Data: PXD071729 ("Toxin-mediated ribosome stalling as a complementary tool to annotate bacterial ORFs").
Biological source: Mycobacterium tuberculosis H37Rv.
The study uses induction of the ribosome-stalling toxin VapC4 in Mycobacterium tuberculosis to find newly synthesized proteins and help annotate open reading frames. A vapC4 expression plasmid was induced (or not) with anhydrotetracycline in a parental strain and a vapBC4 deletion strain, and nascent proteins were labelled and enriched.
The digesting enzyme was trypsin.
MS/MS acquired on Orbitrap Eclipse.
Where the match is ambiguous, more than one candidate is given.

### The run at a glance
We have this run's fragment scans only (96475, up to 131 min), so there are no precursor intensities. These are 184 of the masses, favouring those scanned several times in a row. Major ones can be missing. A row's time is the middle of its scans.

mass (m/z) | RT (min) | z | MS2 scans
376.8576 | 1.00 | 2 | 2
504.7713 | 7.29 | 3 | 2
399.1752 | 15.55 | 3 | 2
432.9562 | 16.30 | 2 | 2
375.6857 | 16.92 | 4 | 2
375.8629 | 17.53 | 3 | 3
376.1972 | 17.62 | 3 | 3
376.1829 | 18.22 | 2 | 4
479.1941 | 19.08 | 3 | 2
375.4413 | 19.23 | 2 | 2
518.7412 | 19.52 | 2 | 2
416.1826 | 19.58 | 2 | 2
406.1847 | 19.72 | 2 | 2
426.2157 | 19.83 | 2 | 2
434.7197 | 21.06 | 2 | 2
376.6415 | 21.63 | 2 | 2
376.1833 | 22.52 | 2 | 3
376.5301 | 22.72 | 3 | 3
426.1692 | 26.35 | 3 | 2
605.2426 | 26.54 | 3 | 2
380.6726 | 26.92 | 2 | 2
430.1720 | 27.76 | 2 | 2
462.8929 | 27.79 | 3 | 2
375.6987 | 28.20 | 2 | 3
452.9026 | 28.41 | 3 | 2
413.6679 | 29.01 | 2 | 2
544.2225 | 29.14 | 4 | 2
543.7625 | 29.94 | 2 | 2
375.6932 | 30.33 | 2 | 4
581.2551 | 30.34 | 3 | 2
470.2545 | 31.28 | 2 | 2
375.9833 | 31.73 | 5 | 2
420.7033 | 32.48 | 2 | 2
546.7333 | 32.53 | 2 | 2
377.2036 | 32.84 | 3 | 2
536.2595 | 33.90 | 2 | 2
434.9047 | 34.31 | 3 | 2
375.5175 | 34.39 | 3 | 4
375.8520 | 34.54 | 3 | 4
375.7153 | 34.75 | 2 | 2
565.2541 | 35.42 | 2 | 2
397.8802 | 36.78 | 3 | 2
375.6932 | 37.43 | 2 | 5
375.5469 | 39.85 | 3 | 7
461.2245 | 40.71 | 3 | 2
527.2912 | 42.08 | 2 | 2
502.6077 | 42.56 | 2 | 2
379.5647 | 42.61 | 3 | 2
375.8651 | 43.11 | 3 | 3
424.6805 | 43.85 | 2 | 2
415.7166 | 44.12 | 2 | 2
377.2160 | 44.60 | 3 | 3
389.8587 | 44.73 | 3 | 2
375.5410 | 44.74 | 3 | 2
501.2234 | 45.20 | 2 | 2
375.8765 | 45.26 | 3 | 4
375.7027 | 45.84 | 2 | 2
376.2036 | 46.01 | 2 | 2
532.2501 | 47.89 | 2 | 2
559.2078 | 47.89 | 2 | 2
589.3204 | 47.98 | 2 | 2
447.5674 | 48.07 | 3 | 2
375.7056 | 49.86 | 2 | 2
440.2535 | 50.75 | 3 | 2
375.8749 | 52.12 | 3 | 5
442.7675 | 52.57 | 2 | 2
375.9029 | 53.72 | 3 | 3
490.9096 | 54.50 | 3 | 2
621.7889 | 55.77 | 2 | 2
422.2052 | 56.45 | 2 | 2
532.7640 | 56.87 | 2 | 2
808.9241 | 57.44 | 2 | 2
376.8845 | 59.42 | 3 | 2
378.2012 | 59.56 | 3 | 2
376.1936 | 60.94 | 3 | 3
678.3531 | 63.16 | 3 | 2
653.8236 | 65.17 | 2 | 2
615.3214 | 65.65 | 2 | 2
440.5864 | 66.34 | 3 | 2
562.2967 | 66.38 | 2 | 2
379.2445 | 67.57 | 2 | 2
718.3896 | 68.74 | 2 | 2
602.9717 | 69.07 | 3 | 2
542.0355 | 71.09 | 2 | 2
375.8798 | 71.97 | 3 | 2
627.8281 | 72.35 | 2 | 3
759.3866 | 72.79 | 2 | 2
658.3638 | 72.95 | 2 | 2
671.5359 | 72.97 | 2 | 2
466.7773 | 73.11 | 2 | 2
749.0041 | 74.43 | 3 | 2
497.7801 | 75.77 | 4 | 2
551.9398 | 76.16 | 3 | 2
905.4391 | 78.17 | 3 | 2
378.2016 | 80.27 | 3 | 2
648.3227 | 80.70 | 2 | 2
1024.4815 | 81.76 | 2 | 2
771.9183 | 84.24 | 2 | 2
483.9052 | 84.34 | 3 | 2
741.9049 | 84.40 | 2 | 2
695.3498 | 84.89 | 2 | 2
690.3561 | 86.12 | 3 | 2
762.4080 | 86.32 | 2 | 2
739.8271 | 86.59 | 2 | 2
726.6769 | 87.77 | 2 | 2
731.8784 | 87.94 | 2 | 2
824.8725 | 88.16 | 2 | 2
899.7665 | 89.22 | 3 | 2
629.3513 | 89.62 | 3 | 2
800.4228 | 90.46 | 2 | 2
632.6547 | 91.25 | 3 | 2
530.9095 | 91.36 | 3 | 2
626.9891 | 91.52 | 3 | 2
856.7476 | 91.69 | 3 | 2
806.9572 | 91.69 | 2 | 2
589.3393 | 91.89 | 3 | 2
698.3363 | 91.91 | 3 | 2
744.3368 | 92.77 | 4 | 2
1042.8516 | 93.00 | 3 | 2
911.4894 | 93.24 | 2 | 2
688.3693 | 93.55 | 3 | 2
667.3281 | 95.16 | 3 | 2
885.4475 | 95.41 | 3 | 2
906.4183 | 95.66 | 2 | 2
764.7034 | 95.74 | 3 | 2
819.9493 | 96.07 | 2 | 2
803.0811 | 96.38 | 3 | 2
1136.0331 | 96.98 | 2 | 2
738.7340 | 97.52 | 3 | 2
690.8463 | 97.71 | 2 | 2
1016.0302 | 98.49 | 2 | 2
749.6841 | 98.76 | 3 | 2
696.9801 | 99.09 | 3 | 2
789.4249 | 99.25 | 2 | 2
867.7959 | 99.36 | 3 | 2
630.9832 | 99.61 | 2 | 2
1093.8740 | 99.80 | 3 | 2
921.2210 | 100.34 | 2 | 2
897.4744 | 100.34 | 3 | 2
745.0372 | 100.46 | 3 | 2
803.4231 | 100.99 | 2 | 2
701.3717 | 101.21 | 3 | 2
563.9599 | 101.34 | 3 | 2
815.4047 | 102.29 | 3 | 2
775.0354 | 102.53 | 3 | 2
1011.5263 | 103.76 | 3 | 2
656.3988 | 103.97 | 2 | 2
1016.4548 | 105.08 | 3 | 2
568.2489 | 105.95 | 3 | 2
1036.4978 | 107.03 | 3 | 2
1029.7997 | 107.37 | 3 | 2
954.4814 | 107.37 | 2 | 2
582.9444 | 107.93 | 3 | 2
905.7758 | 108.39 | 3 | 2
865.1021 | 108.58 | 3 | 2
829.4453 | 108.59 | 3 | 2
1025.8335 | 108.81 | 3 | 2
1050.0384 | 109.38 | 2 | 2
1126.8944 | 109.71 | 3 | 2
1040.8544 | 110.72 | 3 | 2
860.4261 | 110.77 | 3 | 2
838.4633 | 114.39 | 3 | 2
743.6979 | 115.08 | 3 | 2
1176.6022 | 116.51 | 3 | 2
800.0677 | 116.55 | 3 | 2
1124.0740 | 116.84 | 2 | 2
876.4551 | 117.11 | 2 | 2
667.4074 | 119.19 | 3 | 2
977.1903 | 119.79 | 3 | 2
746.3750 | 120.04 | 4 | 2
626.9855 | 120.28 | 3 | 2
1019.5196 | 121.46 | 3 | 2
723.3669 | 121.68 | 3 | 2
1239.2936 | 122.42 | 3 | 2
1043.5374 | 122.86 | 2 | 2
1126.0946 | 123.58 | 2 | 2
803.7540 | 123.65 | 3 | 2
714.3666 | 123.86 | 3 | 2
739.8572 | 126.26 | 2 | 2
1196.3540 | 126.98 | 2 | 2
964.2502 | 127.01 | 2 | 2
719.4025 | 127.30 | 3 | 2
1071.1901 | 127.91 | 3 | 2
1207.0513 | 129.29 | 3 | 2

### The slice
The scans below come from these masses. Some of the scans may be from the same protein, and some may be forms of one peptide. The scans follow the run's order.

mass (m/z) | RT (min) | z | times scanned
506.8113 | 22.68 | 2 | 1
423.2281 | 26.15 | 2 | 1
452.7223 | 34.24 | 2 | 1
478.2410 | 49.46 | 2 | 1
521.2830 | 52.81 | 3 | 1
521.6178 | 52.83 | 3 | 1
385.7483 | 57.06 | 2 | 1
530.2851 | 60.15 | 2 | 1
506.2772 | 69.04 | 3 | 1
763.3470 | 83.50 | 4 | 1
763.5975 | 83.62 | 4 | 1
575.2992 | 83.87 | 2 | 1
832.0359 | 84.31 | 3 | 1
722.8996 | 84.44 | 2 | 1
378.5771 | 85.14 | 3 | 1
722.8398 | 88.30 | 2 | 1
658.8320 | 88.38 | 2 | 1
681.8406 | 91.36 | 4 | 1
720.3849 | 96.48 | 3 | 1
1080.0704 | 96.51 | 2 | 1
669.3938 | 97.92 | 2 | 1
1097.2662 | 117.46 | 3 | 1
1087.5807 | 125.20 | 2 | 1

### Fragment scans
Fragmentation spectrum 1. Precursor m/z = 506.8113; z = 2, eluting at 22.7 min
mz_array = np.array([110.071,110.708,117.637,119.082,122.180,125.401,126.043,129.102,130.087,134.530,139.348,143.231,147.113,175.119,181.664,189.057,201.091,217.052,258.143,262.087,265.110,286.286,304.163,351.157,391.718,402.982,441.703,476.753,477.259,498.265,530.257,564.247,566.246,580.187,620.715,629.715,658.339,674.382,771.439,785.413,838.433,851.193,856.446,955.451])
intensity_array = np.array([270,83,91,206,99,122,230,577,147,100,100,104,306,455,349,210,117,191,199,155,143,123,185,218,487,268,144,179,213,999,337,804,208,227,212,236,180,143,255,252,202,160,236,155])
Assigned peaks: 175.12 [y1]; 304.16 [y2]; 530.26 [y4]; 658.34 [y5]; 771.44 [y6]
Plausible peptides:
1. KLIKPEER	very likely

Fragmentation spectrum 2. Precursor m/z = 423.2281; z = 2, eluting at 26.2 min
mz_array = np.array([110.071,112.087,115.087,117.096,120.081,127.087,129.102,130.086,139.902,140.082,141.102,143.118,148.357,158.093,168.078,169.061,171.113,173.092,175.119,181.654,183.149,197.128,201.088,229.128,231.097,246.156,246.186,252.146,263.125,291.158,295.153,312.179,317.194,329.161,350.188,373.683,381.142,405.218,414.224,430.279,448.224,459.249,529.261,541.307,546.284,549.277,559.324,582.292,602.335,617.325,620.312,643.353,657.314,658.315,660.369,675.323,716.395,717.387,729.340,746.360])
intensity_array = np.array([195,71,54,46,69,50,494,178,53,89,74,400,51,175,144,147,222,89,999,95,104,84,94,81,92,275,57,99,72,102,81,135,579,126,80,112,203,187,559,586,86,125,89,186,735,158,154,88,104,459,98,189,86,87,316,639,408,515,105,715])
Assigned peaks: 112.09 [imm(R-NH3)]; 158.09 [a2]; 168.08 [b2-H2O]; 169.06 [b2-NH3]; 175.12 [y1]; 229.13 [y2-NH3]; 231.10 [TE internal]; 246.16 [y2]; 317.19 [y3]; 414.22 [precursor-H2O++]; 430.28 [y4]; 529.26 [b5]; 541.31 [y5-H2O]; 559.32 [y5]; 582.29 [b6-H2O]; 660.37 [y6]; 717.39 [y7]
Plausible peptides:
1. QGTELAAR	near certain

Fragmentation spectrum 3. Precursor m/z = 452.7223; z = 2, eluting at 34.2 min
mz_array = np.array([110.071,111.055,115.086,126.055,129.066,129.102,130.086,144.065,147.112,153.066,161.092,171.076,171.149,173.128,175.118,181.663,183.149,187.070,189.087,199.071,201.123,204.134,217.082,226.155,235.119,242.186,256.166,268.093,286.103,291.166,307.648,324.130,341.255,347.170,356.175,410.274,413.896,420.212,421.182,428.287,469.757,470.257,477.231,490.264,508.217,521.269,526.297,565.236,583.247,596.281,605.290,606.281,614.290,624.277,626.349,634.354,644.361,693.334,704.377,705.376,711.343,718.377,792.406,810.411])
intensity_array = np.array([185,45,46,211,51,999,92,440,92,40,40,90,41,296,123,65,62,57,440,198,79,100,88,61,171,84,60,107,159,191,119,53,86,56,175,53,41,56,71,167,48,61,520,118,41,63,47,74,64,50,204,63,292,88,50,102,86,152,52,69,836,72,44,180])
Assigned peaks: 175.12 [y1]; 187.07 [b2]; 490.26 [y4]; 605.29 [y5]; 718.38 [y6]
Plausible peptides:
1. ADIDSVER	very likely

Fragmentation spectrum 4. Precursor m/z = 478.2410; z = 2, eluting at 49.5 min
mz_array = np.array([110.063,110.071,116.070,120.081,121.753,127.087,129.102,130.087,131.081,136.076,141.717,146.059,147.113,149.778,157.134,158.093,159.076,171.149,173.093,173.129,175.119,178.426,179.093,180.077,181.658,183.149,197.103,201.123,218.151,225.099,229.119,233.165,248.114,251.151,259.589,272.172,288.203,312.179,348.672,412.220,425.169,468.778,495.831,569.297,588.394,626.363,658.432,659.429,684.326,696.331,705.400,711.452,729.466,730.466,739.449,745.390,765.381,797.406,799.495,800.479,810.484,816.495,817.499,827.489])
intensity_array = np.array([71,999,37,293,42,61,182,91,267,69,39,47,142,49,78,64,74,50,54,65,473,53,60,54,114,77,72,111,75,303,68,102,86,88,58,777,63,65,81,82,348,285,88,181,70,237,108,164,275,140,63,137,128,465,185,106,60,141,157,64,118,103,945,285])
Assigned peaks: 110.07 [imm(H)]; 131.08 [a2]; 158.09 [y1-NH3]; 159.08 [b2]; 175.12 [y1]; 312.18 [y2]; 569.30 [y4]; 684.33 [y5]; 797.41 [y6]
Plausible peptides:
1. SALDAWHR	near certain

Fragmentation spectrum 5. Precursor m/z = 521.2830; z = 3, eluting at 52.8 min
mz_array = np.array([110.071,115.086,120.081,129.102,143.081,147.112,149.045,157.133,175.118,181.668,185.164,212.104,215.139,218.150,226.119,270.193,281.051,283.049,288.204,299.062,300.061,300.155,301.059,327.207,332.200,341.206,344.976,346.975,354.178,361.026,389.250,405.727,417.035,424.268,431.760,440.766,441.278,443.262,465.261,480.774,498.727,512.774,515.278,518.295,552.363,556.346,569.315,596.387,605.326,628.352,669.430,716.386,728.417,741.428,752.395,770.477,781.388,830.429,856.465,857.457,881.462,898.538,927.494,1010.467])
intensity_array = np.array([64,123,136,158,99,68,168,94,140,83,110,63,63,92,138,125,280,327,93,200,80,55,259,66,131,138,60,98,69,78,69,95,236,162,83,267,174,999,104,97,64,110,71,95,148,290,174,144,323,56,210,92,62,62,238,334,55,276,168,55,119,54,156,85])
Assigned peaks: 120.08 [imm(F)]; 175.12 [y1]; 270.19 [b2]; 288.20 [y2]; 332.20 [b6-H2O++]; 341.21 [b6++]; 389.25 [y3]; 405.73 [b7++]; 424.27 [b4]; 515.28 [precursor-H2O+++]; 518.30 [y4]; 552.36 [b5]; 605.33 [y5]; 752.40 [y6]
Plausible peptides:
1. RIPGKEEFSETIR	near certain
Probable co-eluting peptide: AAQTLLPQAK, charge 2, m/z 520.81; its peaks: 143.08 [b2]; 147.11 [y1]; 218.15 [y2]; 443.26 [y4]; 556.35 [y5]; 669.43 [y6]; 770.48 [y7]; 898.54 [y8]

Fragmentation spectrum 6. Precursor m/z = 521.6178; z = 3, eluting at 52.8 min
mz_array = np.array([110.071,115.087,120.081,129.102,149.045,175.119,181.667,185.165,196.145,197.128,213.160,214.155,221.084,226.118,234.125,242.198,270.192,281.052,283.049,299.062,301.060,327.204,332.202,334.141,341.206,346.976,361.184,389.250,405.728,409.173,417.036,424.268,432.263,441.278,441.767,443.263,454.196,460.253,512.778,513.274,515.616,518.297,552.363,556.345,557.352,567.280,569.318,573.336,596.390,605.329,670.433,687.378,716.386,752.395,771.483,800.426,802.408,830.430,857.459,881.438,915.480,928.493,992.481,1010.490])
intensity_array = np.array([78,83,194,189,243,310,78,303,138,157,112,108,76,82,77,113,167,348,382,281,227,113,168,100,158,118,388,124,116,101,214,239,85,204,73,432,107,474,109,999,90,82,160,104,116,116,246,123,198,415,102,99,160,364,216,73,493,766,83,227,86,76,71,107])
Assigned peaks: 120.08 [imm(F)]; 175.12 [y1]; 242.20 [a2]; 270.19 [b2]; 332.20 [b6-H2O++]; 341.21 [b6++]; 389.25 [y3]; 405.73 [b7++]; 424.27 [b4]; 518.30 [y4]; 552.36 [b5]; 605.33 [y5]; 752.40 [y6]; 881.44 [y7]; 992.48 [y8-H2O]; 1010.49 [y8]
Plausible peptides:
1. RIPGKEEFSETIR picked at isotope +1	near certain

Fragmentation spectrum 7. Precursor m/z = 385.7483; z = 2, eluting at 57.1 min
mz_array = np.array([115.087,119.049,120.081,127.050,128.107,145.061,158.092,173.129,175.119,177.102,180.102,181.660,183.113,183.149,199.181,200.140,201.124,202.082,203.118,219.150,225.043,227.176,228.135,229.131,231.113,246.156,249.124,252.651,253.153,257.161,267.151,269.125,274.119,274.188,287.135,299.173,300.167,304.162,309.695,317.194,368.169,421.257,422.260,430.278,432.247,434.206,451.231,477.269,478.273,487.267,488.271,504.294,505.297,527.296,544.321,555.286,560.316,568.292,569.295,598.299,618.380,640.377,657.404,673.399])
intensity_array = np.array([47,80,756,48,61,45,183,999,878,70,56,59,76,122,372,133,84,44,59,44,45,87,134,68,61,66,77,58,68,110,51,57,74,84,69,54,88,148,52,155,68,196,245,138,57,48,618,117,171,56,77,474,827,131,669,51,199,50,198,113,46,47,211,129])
Assigned peaks: 158.09 [y1-NH3]; 175.12 [y1]; 199.18 [a2]; 227.18 [b2]; 229.13 [y2-NH3]; 246.16 [y2]; 299.17 [NIA internal]; 300.17 [y3-NH3]; 317.19 [y3]; 430.28 [y4]; 527.30 [y5-NH3]; 544.32 [y5]; 640.38 [y6-NH3]; 657.40 [y6]
Plausible peptides:
1. LLNIAAR	near certain

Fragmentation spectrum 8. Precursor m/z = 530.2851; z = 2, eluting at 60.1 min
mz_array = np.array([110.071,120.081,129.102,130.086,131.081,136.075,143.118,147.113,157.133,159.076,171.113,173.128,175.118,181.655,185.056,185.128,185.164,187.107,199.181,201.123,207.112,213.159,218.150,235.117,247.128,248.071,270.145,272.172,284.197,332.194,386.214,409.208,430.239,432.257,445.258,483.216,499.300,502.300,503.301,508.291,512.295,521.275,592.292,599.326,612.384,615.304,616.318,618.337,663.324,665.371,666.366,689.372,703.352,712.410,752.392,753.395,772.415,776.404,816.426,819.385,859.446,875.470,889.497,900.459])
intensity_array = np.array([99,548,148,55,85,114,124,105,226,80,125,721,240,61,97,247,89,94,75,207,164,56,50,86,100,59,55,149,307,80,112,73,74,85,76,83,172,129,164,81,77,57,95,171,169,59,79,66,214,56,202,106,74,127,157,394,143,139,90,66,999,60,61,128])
Assigned peaks: 173.13 [a2]; 175.12 [y1]; 201.12 [b2]; 270.15 [b3-H2O]; 272.17 [y2]; 386.21 [y3]; 499.30 [y4]; 521.28 [precursor-H2O++]; 612.38 [y5]; 772.42 [y6]; 859.45 [y7]
Plausible peptides:
1. TVSC[Carbamidomethyl]LLNPR	near certain

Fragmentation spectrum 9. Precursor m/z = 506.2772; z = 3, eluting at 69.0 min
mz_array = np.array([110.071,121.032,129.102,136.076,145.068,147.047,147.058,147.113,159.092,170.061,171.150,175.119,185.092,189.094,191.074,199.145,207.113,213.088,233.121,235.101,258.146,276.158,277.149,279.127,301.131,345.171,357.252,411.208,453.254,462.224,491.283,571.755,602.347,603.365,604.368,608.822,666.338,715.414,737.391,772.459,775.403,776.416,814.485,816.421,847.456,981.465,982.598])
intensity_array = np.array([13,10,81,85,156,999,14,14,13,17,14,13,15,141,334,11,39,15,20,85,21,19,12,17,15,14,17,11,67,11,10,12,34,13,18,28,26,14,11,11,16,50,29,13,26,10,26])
Assigned peaks: 110.07 [imm(H)]; 129.10 [y1-H2O]; 136.08 [imm(Y)]; 147.11 [y1]; 207.11 [a2]; 357.25 [y3]; 602.35 [y6]; 772.46 [y8]; 982.60 [y10]
Plausible peptides:
1. YAYHPLAVSASPIK	very likely

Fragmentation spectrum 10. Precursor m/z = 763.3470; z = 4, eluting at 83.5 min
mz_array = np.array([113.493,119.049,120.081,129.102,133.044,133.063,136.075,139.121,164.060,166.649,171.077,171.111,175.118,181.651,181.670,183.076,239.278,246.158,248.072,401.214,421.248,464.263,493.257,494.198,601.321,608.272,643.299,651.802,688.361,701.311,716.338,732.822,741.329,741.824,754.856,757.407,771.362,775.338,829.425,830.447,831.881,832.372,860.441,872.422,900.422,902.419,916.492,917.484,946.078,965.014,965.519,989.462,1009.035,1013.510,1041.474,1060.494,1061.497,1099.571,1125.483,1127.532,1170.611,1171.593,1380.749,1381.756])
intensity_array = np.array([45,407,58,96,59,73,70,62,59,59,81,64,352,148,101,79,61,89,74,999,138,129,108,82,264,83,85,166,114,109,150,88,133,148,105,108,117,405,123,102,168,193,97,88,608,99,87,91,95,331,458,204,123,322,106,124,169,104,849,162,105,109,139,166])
Assigned peaks: 120.08 [imm(F)]; 133.04 [imm(C(cam))]; 175.12 [y1]; 183.08 [b2-NH3]; 246.16 [y2]; 464.26 [y4]; 601.32 [y5]; 608.27 [y15+++]; 643.30 [y11-NH3++]; 651.80 [y11++]; 716.34 [y6]; 771.36 [b7]; 775.34 [y13++]; 829.43 [y7]; 831.88 [y14++]; 872.42 [a8]; 900.42 [b8]; 989.46 [y8]; 1013.51 [b9]; 1060.49 [y9]; 1127.53 [b10]
Plausible peptides:
1. AQSNRVDEINTC[Carbamidomethyl]ISC[Carbamidomethyl]NQAC[Carbamidomethyl]LDHAFAR	near certain

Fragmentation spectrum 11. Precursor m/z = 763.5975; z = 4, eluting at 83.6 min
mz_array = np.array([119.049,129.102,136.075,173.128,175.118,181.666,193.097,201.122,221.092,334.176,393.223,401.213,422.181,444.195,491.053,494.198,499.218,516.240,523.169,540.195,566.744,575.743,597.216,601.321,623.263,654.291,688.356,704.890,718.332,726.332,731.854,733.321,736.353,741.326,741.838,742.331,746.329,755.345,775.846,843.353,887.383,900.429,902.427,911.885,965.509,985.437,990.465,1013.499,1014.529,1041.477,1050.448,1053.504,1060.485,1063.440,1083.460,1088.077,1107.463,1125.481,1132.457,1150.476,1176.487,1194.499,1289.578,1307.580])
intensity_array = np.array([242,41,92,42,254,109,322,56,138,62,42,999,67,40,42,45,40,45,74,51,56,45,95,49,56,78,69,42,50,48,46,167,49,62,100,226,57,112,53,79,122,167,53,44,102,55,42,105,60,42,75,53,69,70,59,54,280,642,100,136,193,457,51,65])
Assigned peaks: 175.12 [y1]; 393.22 [y3]; 601.32 [y5]; 900.43 [b8]; 911.89 [y15++]; 1013.50 [b9]; 1060.49 [y9]
Plausible peptides:
1. AQSNRVDEINTC[Carbamidomethyl]ISC[Carbamidomethyl]NQAC[Carbamidomethyl]LDHAFAR picked at isotope +1	very likely

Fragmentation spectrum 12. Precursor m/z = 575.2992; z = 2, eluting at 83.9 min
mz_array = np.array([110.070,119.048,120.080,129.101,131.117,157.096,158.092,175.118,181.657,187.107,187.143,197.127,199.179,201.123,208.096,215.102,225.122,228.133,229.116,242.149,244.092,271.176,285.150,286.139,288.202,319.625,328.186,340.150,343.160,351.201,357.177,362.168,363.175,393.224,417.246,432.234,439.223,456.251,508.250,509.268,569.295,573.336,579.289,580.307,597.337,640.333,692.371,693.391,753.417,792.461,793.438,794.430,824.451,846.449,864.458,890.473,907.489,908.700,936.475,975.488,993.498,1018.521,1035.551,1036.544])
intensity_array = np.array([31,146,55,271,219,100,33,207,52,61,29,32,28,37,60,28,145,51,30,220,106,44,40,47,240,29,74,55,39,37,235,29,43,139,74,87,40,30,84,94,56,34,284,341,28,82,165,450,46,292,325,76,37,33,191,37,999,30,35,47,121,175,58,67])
Assigned peaks: 120.08 [imm(F)]; 129.10 [a2]; 157.10 [b2]; 158.09 [y1-NH3]; 175.12 [y1]; 286.14 [b3]; 357.18 [b4]; 393.22 [y3]; 508.25 [y4]; 579.29 [y5]; 692.37 [y6]; 846.45 [y8-H2O]; 864.46 [y8]; 975.49 [b10]; 993.50 [y9]
Plausible peptides:
1. GVEATIADFAR	near certain
Probable co-eluting peptide: LQDVLYEIR, charge 2, m/z 574.82; its peaks: 242.15 [b2]; 288.20 [y2]; 417.25 [y3]; 580.31 [y4]; 693.39 [y5]; 792.46 [y6]; 907.49 [y7]; 1035.55 [y8]

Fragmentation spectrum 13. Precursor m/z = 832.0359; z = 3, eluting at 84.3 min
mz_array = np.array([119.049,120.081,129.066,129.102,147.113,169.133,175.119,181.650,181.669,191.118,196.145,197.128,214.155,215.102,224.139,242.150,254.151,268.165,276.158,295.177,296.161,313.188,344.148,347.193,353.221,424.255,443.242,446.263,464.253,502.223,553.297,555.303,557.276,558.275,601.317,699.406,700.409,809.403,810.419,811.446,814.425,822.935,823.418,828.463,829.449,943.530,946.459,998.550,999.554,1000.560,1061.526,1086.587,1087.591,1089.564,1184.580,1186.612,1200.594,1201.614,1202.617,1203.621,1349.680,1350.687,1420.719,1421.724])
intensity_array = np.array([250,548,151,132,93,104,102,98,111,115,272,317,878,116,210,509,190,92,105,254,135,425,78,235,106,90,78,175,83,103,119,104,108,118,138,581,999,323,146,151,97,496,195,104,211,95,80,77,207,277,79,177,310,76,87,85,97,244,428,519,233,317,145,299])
Against scan 10, the neutral mass is about 556.27 Da lighter. Recurring here: scan 10's y1, y4 and y5. Shifted by that mass: scan 10's b8 to 344.15 (b3 here).
Assigned peaks: 120.08 [imm(F)]; 175.12 [y1]; 215.10 [b2]; 344.15 [b3]; 464.25 [y4]; 601.32 [y5]
Plausible peptides:
1. VDEINTC[Carbamidomethyl]ISC[Carbamidomethyl]NQAC[Carbamidomethyl]LDHAFAR	very likely

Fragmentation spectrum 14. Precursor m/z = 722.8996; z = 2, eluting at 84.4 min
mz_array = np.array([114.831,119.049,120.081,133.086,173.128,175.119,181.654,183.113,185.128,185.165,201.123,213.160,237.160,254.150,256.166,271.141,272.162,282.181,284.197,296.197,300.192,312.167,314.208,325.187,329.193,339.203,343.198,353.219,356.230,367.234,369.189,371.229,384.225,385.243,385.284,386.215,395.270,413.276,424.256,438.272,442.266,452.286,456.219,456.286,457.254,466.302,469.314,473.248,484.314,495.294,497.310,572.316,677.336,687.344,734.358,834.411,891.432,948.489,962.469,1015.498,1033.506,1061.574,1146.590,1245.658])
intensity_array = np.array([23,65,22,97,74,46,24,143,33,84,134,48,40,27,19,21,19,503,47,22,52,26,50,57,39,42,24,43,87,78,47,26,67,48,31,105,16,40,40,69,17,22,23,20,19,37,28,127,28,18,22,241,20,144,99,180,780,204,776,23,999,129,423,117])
Assigned peaks: 175.12 [y1]; 271.14 [b4]; 356.23 [a5]; 369.19 [y3-NH3]; 384.23 [b5]; 386.22 [y3]; 457.25 [y4]; 469.31 [a6]; 497.31 [b6]; 677.34 [y6]; 734.36 [y7]; 948.49 [y9]; 1061.57 [y10]
Plausible peptides:
1. GGVGLIITGGYAPNR	very likely
Probable co-eluting peptide: VTVIAAGFDVSGPGR, charge 2, m/z 723.39; its peaks: 201.12 [b2]; 300.19 [b3]; 329.19 [y3]; 413.28 [b4]; 473.25 [y5]; 484.31 [b5]; 572.32 [y6]; 687.34 [y7]; 834.41 [y8]; 891.43 [y9]; 962.47 [y10]; 1033.51 [y11]; 1146.59 [y12]; 1245.66 [y13]

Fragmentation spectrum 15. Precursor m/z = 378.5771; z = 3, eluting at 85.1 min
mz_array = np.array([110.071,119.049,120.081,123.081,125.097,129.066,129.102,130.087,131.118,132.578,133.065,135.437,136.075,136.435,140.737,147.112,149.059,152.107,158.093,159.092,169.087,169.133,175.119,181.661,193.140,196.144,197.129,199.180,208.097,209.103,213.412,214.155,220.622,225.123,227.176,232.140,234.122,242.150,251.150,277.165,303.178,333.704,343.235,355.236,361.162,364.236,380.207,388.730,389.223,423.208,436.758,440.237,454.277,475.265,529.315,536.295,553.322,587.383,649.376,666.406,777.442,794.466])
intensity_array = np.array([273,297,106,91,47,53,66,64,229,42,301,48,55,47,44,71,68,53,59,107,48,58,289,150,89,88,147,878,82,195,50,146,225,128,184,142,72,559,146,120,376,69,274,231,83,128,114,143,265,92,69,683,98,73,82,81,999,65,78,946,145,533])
Assigned peaks: 110.07 [imm(H)]; 129.07 [AG internal]; 158.09 [y1-NH3]; 175.12 [y1]; 199.18 [a2]; 209.10 [HA internal]; 214.16 [LQ-CO internal]; 220.62 [y4++]; 227.18 [b2]; 232.14 [y2]; 242.15 [LQ internal]; 251.15 [LH internal]; 277.17 [y5++]; 303.18 [y3]; 333.70 [y6++]; 355.24 [LLQ internal]; 364.24 [ILH internal]; 389.22 [y7-NH3++]; 423.21 [y4-NH3]; 440.24 [y4]; 454.28 [y8++]; 536.30 [y5-NH3]; 553.32 [y5]; 649.38 [y6-NH3]; 666.41 [y6]; 777.44 [y7-NH3]; 794.47 [y7]
Plausible peptides:
1. ILLQILHAGR	near certain

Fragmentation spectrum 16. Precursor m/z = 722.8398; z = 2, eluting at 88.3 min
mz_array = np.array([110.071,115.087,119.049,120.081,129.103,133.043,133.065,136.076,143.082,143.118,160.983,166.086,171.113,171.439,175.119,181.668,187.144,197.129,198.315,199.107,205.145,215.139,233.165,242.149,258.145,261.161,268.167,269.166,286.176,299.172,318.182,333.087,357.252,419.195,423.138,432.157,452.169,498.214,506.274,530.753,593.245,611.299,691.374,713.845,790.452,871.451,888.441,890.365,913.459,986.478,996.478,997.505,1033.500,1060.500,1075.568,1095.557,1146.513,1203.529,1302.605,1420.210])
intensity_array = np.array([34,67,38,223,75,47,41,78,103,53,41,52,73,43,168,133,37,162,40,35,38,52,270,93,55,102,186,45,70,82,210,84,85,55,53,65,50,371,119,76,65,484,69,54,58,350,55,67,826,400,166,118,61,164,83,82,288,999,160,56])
Assigned peaks: 115.09 [a2]; 120.08 [imm(F)]; 133.04 [imm(C(cam))]; 136.08 [imm(Y)]; 143.08 [b2]; 143.12 [AV-CO internal]; 171.11 [AV internal]; 175.12 [y1]; 233.17 [FI-CO internal]; 242.15 [b3]; 261.16 [FI internal]; 299.17 [b4]; 333.09 [GC[Carbamidomethyl]D internal]; 432.16 [VGC[Carbamidomethyl]D internal]; 498.21 [y3]; 611.30 [y4]; 871.45 [y6]; 986.48 [y7]; 1146.51 [y8]; 1203.53 [y9]; 1302.61 [y10]
Plausible peptides:
1. AAVGC[Carbamidomethyl]DFIIC[Carbamidomethyl]YR	near certain
Probable co-eluting peptide: ITAVM[Oxidation]PFYPYAR, charge 2, m/z 722.87; its peaks: 215.14 [b2]; 286.18 [b3]; 506.27 [y4]; 913.46 [y7]; 1060.50 [y8]

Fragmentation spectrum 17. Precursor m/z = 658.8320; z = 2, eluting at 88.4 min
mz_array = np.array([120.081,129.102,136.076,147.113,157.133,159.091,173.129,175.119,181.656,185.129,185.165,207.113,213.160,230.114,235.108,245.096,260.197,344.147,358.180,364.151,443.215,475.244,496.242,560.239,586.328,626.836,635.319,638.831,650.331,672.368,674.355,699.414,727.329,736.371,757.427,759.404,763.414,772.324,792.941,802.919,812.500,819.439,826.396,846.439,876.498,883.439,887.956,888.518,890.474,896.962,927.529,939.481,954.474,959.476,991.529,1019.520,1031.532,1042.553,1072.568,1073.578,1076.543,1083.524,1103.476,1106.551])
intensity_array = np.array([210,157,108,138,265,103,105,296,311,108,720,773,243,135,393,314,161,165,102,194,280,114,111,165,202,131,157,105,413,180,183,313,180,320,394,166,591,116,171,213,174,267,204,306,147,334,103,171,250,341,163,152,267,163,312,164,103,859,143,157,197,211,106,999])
Assigned peaks: 129.10 [y1-H2O]; 147.11 [y1]; 159.09 [imm(W)]; 245.10 [b2]; 260.20 [y2]; 358.18 [b3]; 496.24 [b5-CH4SO]; 560.24 [b5]; 626.84 [precursor-CH4SO++]; 757.43 [y6]; 772.32 [b7]; 959.48 [y8]; 1072.57 [y9]; 1073.58 [y9 isotope]; 1106.55 [b10-CH4SO]
Plausible peptides:
1. PM[Oxidation]LSDPDWVLK	likely

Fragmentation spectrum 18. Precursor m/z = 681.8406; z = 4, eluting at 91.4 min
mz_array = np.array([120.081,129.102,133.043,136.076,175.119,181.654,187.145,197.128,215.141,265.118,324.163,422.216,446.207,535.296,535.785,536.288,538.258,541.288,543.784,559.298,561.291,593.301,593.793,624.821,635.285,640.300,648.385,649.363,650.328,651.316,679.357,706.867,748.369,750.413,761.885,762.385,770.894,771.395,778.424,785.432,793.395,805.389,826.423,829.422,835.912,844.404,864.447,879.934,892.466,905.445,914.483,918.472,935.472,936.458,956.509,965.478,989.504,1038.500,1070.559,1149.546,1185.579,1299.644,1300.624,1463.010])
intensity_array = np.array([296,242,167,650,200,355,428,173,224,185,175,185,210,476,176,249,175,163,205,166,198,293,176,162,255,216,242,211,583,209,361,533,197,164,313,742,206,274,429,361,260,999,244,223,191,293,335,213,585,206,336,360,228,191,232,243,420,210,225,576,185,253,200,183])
Assigned peaks: 120.08 [imm(F)]; 129.10 [a2]; 136.08 [imm(Y)]; 422.22 [b4]; 535.30 [b5]; 535.79 [y10++]; 593.30 [y11++]; 650.33 [y12++]; 679.36 [b7]; 706.87 [y13++]; 761.89 [y14-H2O++]; 762.39 [y14-NH3++]; 770.89 [y14++]; 771.40 [y14++ isotope]; 778.42 [b8]; 785.43 [y7]; 826.42 [y15-H2O++]; 892.47 [b9]; 1038.50 [b10-NH3]; 1070.56 [y10]; 1185.58 [y11]; 1299.64 [y12]
Plausible peptides:
1. GVHQLSGVNYEQINDDGLHISFGPK	very likely

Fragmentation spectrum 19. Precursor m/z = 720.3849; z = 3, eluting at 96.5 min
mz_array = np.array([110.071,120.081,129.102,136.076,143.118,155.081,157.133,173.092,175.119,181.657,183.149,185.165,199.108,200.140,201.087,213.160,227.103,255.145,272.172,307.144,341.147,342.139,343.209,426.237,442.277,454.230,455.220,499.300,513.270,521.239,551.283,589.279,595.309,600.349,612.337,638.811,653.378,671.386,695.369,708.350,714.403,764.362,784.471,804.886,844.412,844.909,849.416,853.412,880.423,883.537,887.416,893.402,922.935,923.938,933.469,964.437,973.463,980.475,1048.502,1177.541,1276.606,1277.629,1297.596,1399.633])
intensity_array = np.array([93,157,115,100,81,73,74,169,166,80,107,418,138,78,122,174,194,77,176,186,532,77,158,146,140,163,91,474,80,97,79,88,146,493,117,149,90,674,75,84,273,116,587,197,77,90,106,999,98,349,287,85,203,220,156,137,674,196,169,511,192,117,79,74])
Assigned peaks: 136.08 [imm(Y)]; 143.12 [a2]; 175.12 [y1]; 255.15 [y2-NH3]; 272.17 [y2]; 343.21 [y3]; 442.28 [y4]; 499.30 [y5]; 595.31 [b6-NH3]; 600.35 [y6]; 612.34 [b6]; 653.38 [y7-H2O]; 671.39 [y7]; 695.37 [y13++]; 784.47 [y8]; 883.54 [y9]; 933.47 [b9]; 1048.50 [b10]; 1177.54 [b11]; 1276.61 [b12]
Plausible peptides:
1. VAAQELTGYDEVVLATGVAPR	near certain

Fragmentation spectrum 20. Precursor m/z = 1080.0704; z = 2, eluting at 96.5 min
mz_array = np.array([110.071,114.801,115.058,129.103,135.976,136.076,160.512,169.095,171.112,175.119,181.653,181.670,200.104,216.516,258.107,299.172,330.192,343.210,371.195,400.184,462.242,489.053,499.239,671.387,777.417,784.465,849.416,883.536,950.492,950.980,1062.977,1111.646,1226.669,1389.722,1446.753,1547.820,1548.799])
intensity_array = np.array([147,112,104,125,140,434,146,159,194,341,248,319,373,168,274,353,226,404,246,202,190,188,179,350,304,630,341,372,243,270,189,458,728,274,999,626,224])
Same neutral mass as scan 19, at another charge and at about the same time. The peaks in common include that scan's y1, y3, y7, y8 and y9.
Assigned peaks: 136.08 [imm(Y)]; 169.10 [AP internal]; 171.11 [b2]; 175.12 [y1]; 200.10 [AQ internal]; 258.11 [QE internal]; 343.21 [y3]; 371.20 [QEL internal]; 400.18 [AAQE internal]; 671.39 [y7]; 784.47 [y8]; 883.54 [y9]; 950.49 [y18-H2O++]; 950.98 [y18-NH3++]; 1111.65 [y11]; 1226.67 [y12]; 1389.72 [y13]; 1446.75 [y14]; 1547.82 [y15]
Plausible peptides:
1. VAAQELTGYDEVVLATGVAPR	near certain

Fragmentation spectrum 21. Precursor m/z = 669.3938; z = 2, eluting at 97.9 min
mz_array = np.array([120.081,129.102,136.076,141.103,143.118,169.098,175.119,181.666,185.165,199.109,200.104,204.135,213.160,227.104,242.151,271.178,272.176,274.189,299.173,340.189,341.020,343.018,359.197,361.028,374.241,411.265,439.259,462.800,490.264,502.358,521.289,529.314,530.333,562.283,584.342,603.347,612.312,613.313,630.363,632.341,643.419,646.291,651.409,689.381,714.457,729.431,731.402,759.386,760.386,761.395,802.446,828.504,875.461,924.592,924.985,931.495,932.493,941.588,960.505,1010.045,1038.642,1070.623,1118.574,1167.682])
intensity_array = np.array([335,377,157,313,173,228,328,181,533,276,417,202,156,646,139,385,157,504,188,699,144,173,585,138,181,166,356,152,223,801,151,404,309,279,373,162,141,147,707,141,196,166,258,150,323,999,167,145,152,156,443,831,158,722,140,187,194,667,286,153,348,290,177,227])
Assigned peaks: 143.12 [a2]; 175.12 [y1]; 272.18 [y2]; 340.19 [LPE internal]; 359.20 [y3]; 439.26 [PELV internal]; 529.31 [y5]; 584.34 [y11++]; 630.36 [y6]; 729.43 [y7]; 828.50 [y8]; 941.59 [y9]; 1070.62 [y10]; 1167.68 [y11]
Plausible peptides:
1. GLPELVVTGLSPR	near certain

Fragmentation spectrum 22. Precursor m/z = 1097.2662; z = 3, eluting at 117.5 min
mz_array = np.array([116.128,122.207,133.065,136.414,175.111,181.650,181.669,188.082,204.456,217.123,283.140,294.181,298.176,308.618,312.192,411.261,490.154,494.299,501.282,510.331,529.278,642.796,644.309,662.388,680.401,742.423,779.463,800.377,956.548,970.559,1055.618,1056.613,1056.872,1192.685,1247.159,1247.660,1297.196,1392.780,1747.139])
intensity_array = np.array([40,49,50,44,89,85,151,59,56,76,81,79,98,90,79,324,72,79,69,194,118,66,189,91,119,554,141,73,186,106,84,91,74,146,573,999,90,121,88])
Assigned peaks: 283.14 [PGGA internal]; 294.18 [PTI-H2O internal]; 298.18 [b3]; 312.19 [PTI internal]; 411.26 [b4]; 510.33 [b5]; 529.28 [y5-NH3]; 680.40 [b7-H2O]; 742.42 [y7]; 779.46 [b8-H2O]; 956.55 [y9]; 1055.62 [y10]; 1056.61 [y10 isotope]; 1192.69 [y11]; 1247.16 [y25++]; 1247.66 [y25++ isotope]; 1392.78 [y13]
Plausible peptides:
1. VPTIVTSVPGGAFVDISSAVAEHVTIPVVASNR	very likely

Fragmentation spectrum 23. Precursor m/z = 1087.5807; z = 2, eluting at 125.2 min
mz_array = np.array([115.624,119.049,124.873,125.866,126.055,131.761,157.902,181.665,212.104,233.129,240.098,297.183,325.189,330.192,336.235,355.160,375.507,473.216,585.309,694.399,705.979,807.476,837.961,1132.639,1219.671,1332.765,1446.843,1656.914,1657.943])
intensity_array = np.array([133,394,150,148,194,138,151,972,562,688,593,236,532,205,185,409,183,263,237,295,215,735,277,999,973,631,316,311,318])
Assigned peaks: 212.10 [NP internal]; 240.10 [b2-H2O]; 325.19 [PNL internal]; 355.16 [b3]; 585.31 [PYPNL internal]; 694.40 [y6]; 807.48 [y7]; 1132.64 [y10]; 1219.67 [y11]; 1332.77 [y12]; 1656.91 [y15]
Plausible peptides:
1. [Acetyl]-TNPYPNLLSPLDLGFTTLR	very likely

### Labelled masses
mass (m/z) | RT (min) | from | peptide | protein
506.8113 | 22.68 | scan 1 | KLIKPEER | Conserved protein (P72040)
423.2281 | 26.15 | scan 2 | QGTELAAR | fadH
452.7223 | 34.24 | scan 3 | ADIDSVER | Conserved protein (P72040)
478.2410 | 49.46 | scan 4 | SALDAWHR | Conserved protein (P72040)
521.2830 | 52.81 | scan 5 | RIPGKEEFSETIR | fadH
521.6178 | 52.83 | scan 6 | RIPGKEEFSETIR picked at isotope +1 | fadH
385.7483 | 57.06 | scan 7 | LLNIAAR | DUF4262 domain-containing protein (L0TAY1)
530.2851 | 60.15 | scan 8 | TVSC[Carbamidomethyl]LLNPR | fadH
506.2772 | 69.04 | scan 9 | YAYHPLAVSASPIK | fadH
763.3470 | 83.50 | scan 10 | AQSNRVDEINTC[Carbamidomethyl]ISC[Carbamidomethyl]NQAC[Carbamidomethyl]LDHAFAR | fadH
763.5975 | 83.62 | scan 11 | AQSNRVDEINTC[Carbamidomethyl]ISC[Carbamidomethyl]NQAC[Carbamidomethyl]LDHAFAR picked at isotope +1 | fadH
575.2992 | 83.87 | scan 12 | GVEATIADFAR | fadH
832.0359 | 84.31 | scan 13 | VDEINTC[Carbamidomethyl]ISC[Carbamidomethyl]NQAC[Carbamidomethyl]LDHAFAR | fadH
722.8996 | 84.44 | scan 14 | GGVGLIITGGYAPNR | fadH
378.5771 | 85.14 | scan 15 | ILLQILHAGR | fadH
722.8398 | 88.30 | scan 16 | AAVGC[Carbamidomethyl]DFIIC[Carbamidomethyl]YR | fadH
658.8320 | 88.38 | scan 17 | PM[Oxidation]LSDPDWVLK (uncertain) | fadH, if the peptide is right
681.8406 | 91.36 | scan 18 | GVHQLSGVNYEQINDDGLHISFGPK | fadH
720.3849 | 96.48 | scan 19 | VAAQELTGYDEVVLATGVAPR | fadH
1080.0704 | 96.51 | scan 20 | VAAQELTGYDEVVLATGVAPR | fadH
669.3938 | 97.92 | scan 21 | GLPELVVTGLSPR | DUF4262 domain-containing protein (L0TAY1)
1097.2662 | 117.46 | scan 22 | VPTIVTSVPGGAFVDISSAVAEHVTIPVVASNR | fadH
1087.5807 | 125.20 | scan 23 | [Acetyl]-TNPYPNLLSPLDLGFTTLR | fadH

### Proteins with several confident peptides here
- Scans 1, 3 and 4: 3 peptides of Conserved protein (Rv3773c, P72040). These scans cover residues 76-83, 91-98 and 156-163 of its 194 residues.
- Scans 2, 5, 6, 8, 9, 10, 11, 12, 13, 14, 15, 16, 18, 19, 20, 22 and 23: 14 peptides of Probable NADPH dependent 2,4-dienoyl-CoA reductase FadH (2,4-dienoyl coenzyme A reductase) (4-enoyl-CoA reductase) (fadH, O50431). These scans cover residues 2-20, 52-66, 100-123, 138-148, 206-217, 259-291, 326-351, 353-361, 420-432, 451-471, 587-611 and 666-673 of its 674 residues. Scan 17 may belong here too.
- Scans 7 and 21: 2 peptides of DUF4262 domain-containing protein (Rv1907c, L0TAY1). These scans cover residues 108-120 and 125-131 of its 215 residues.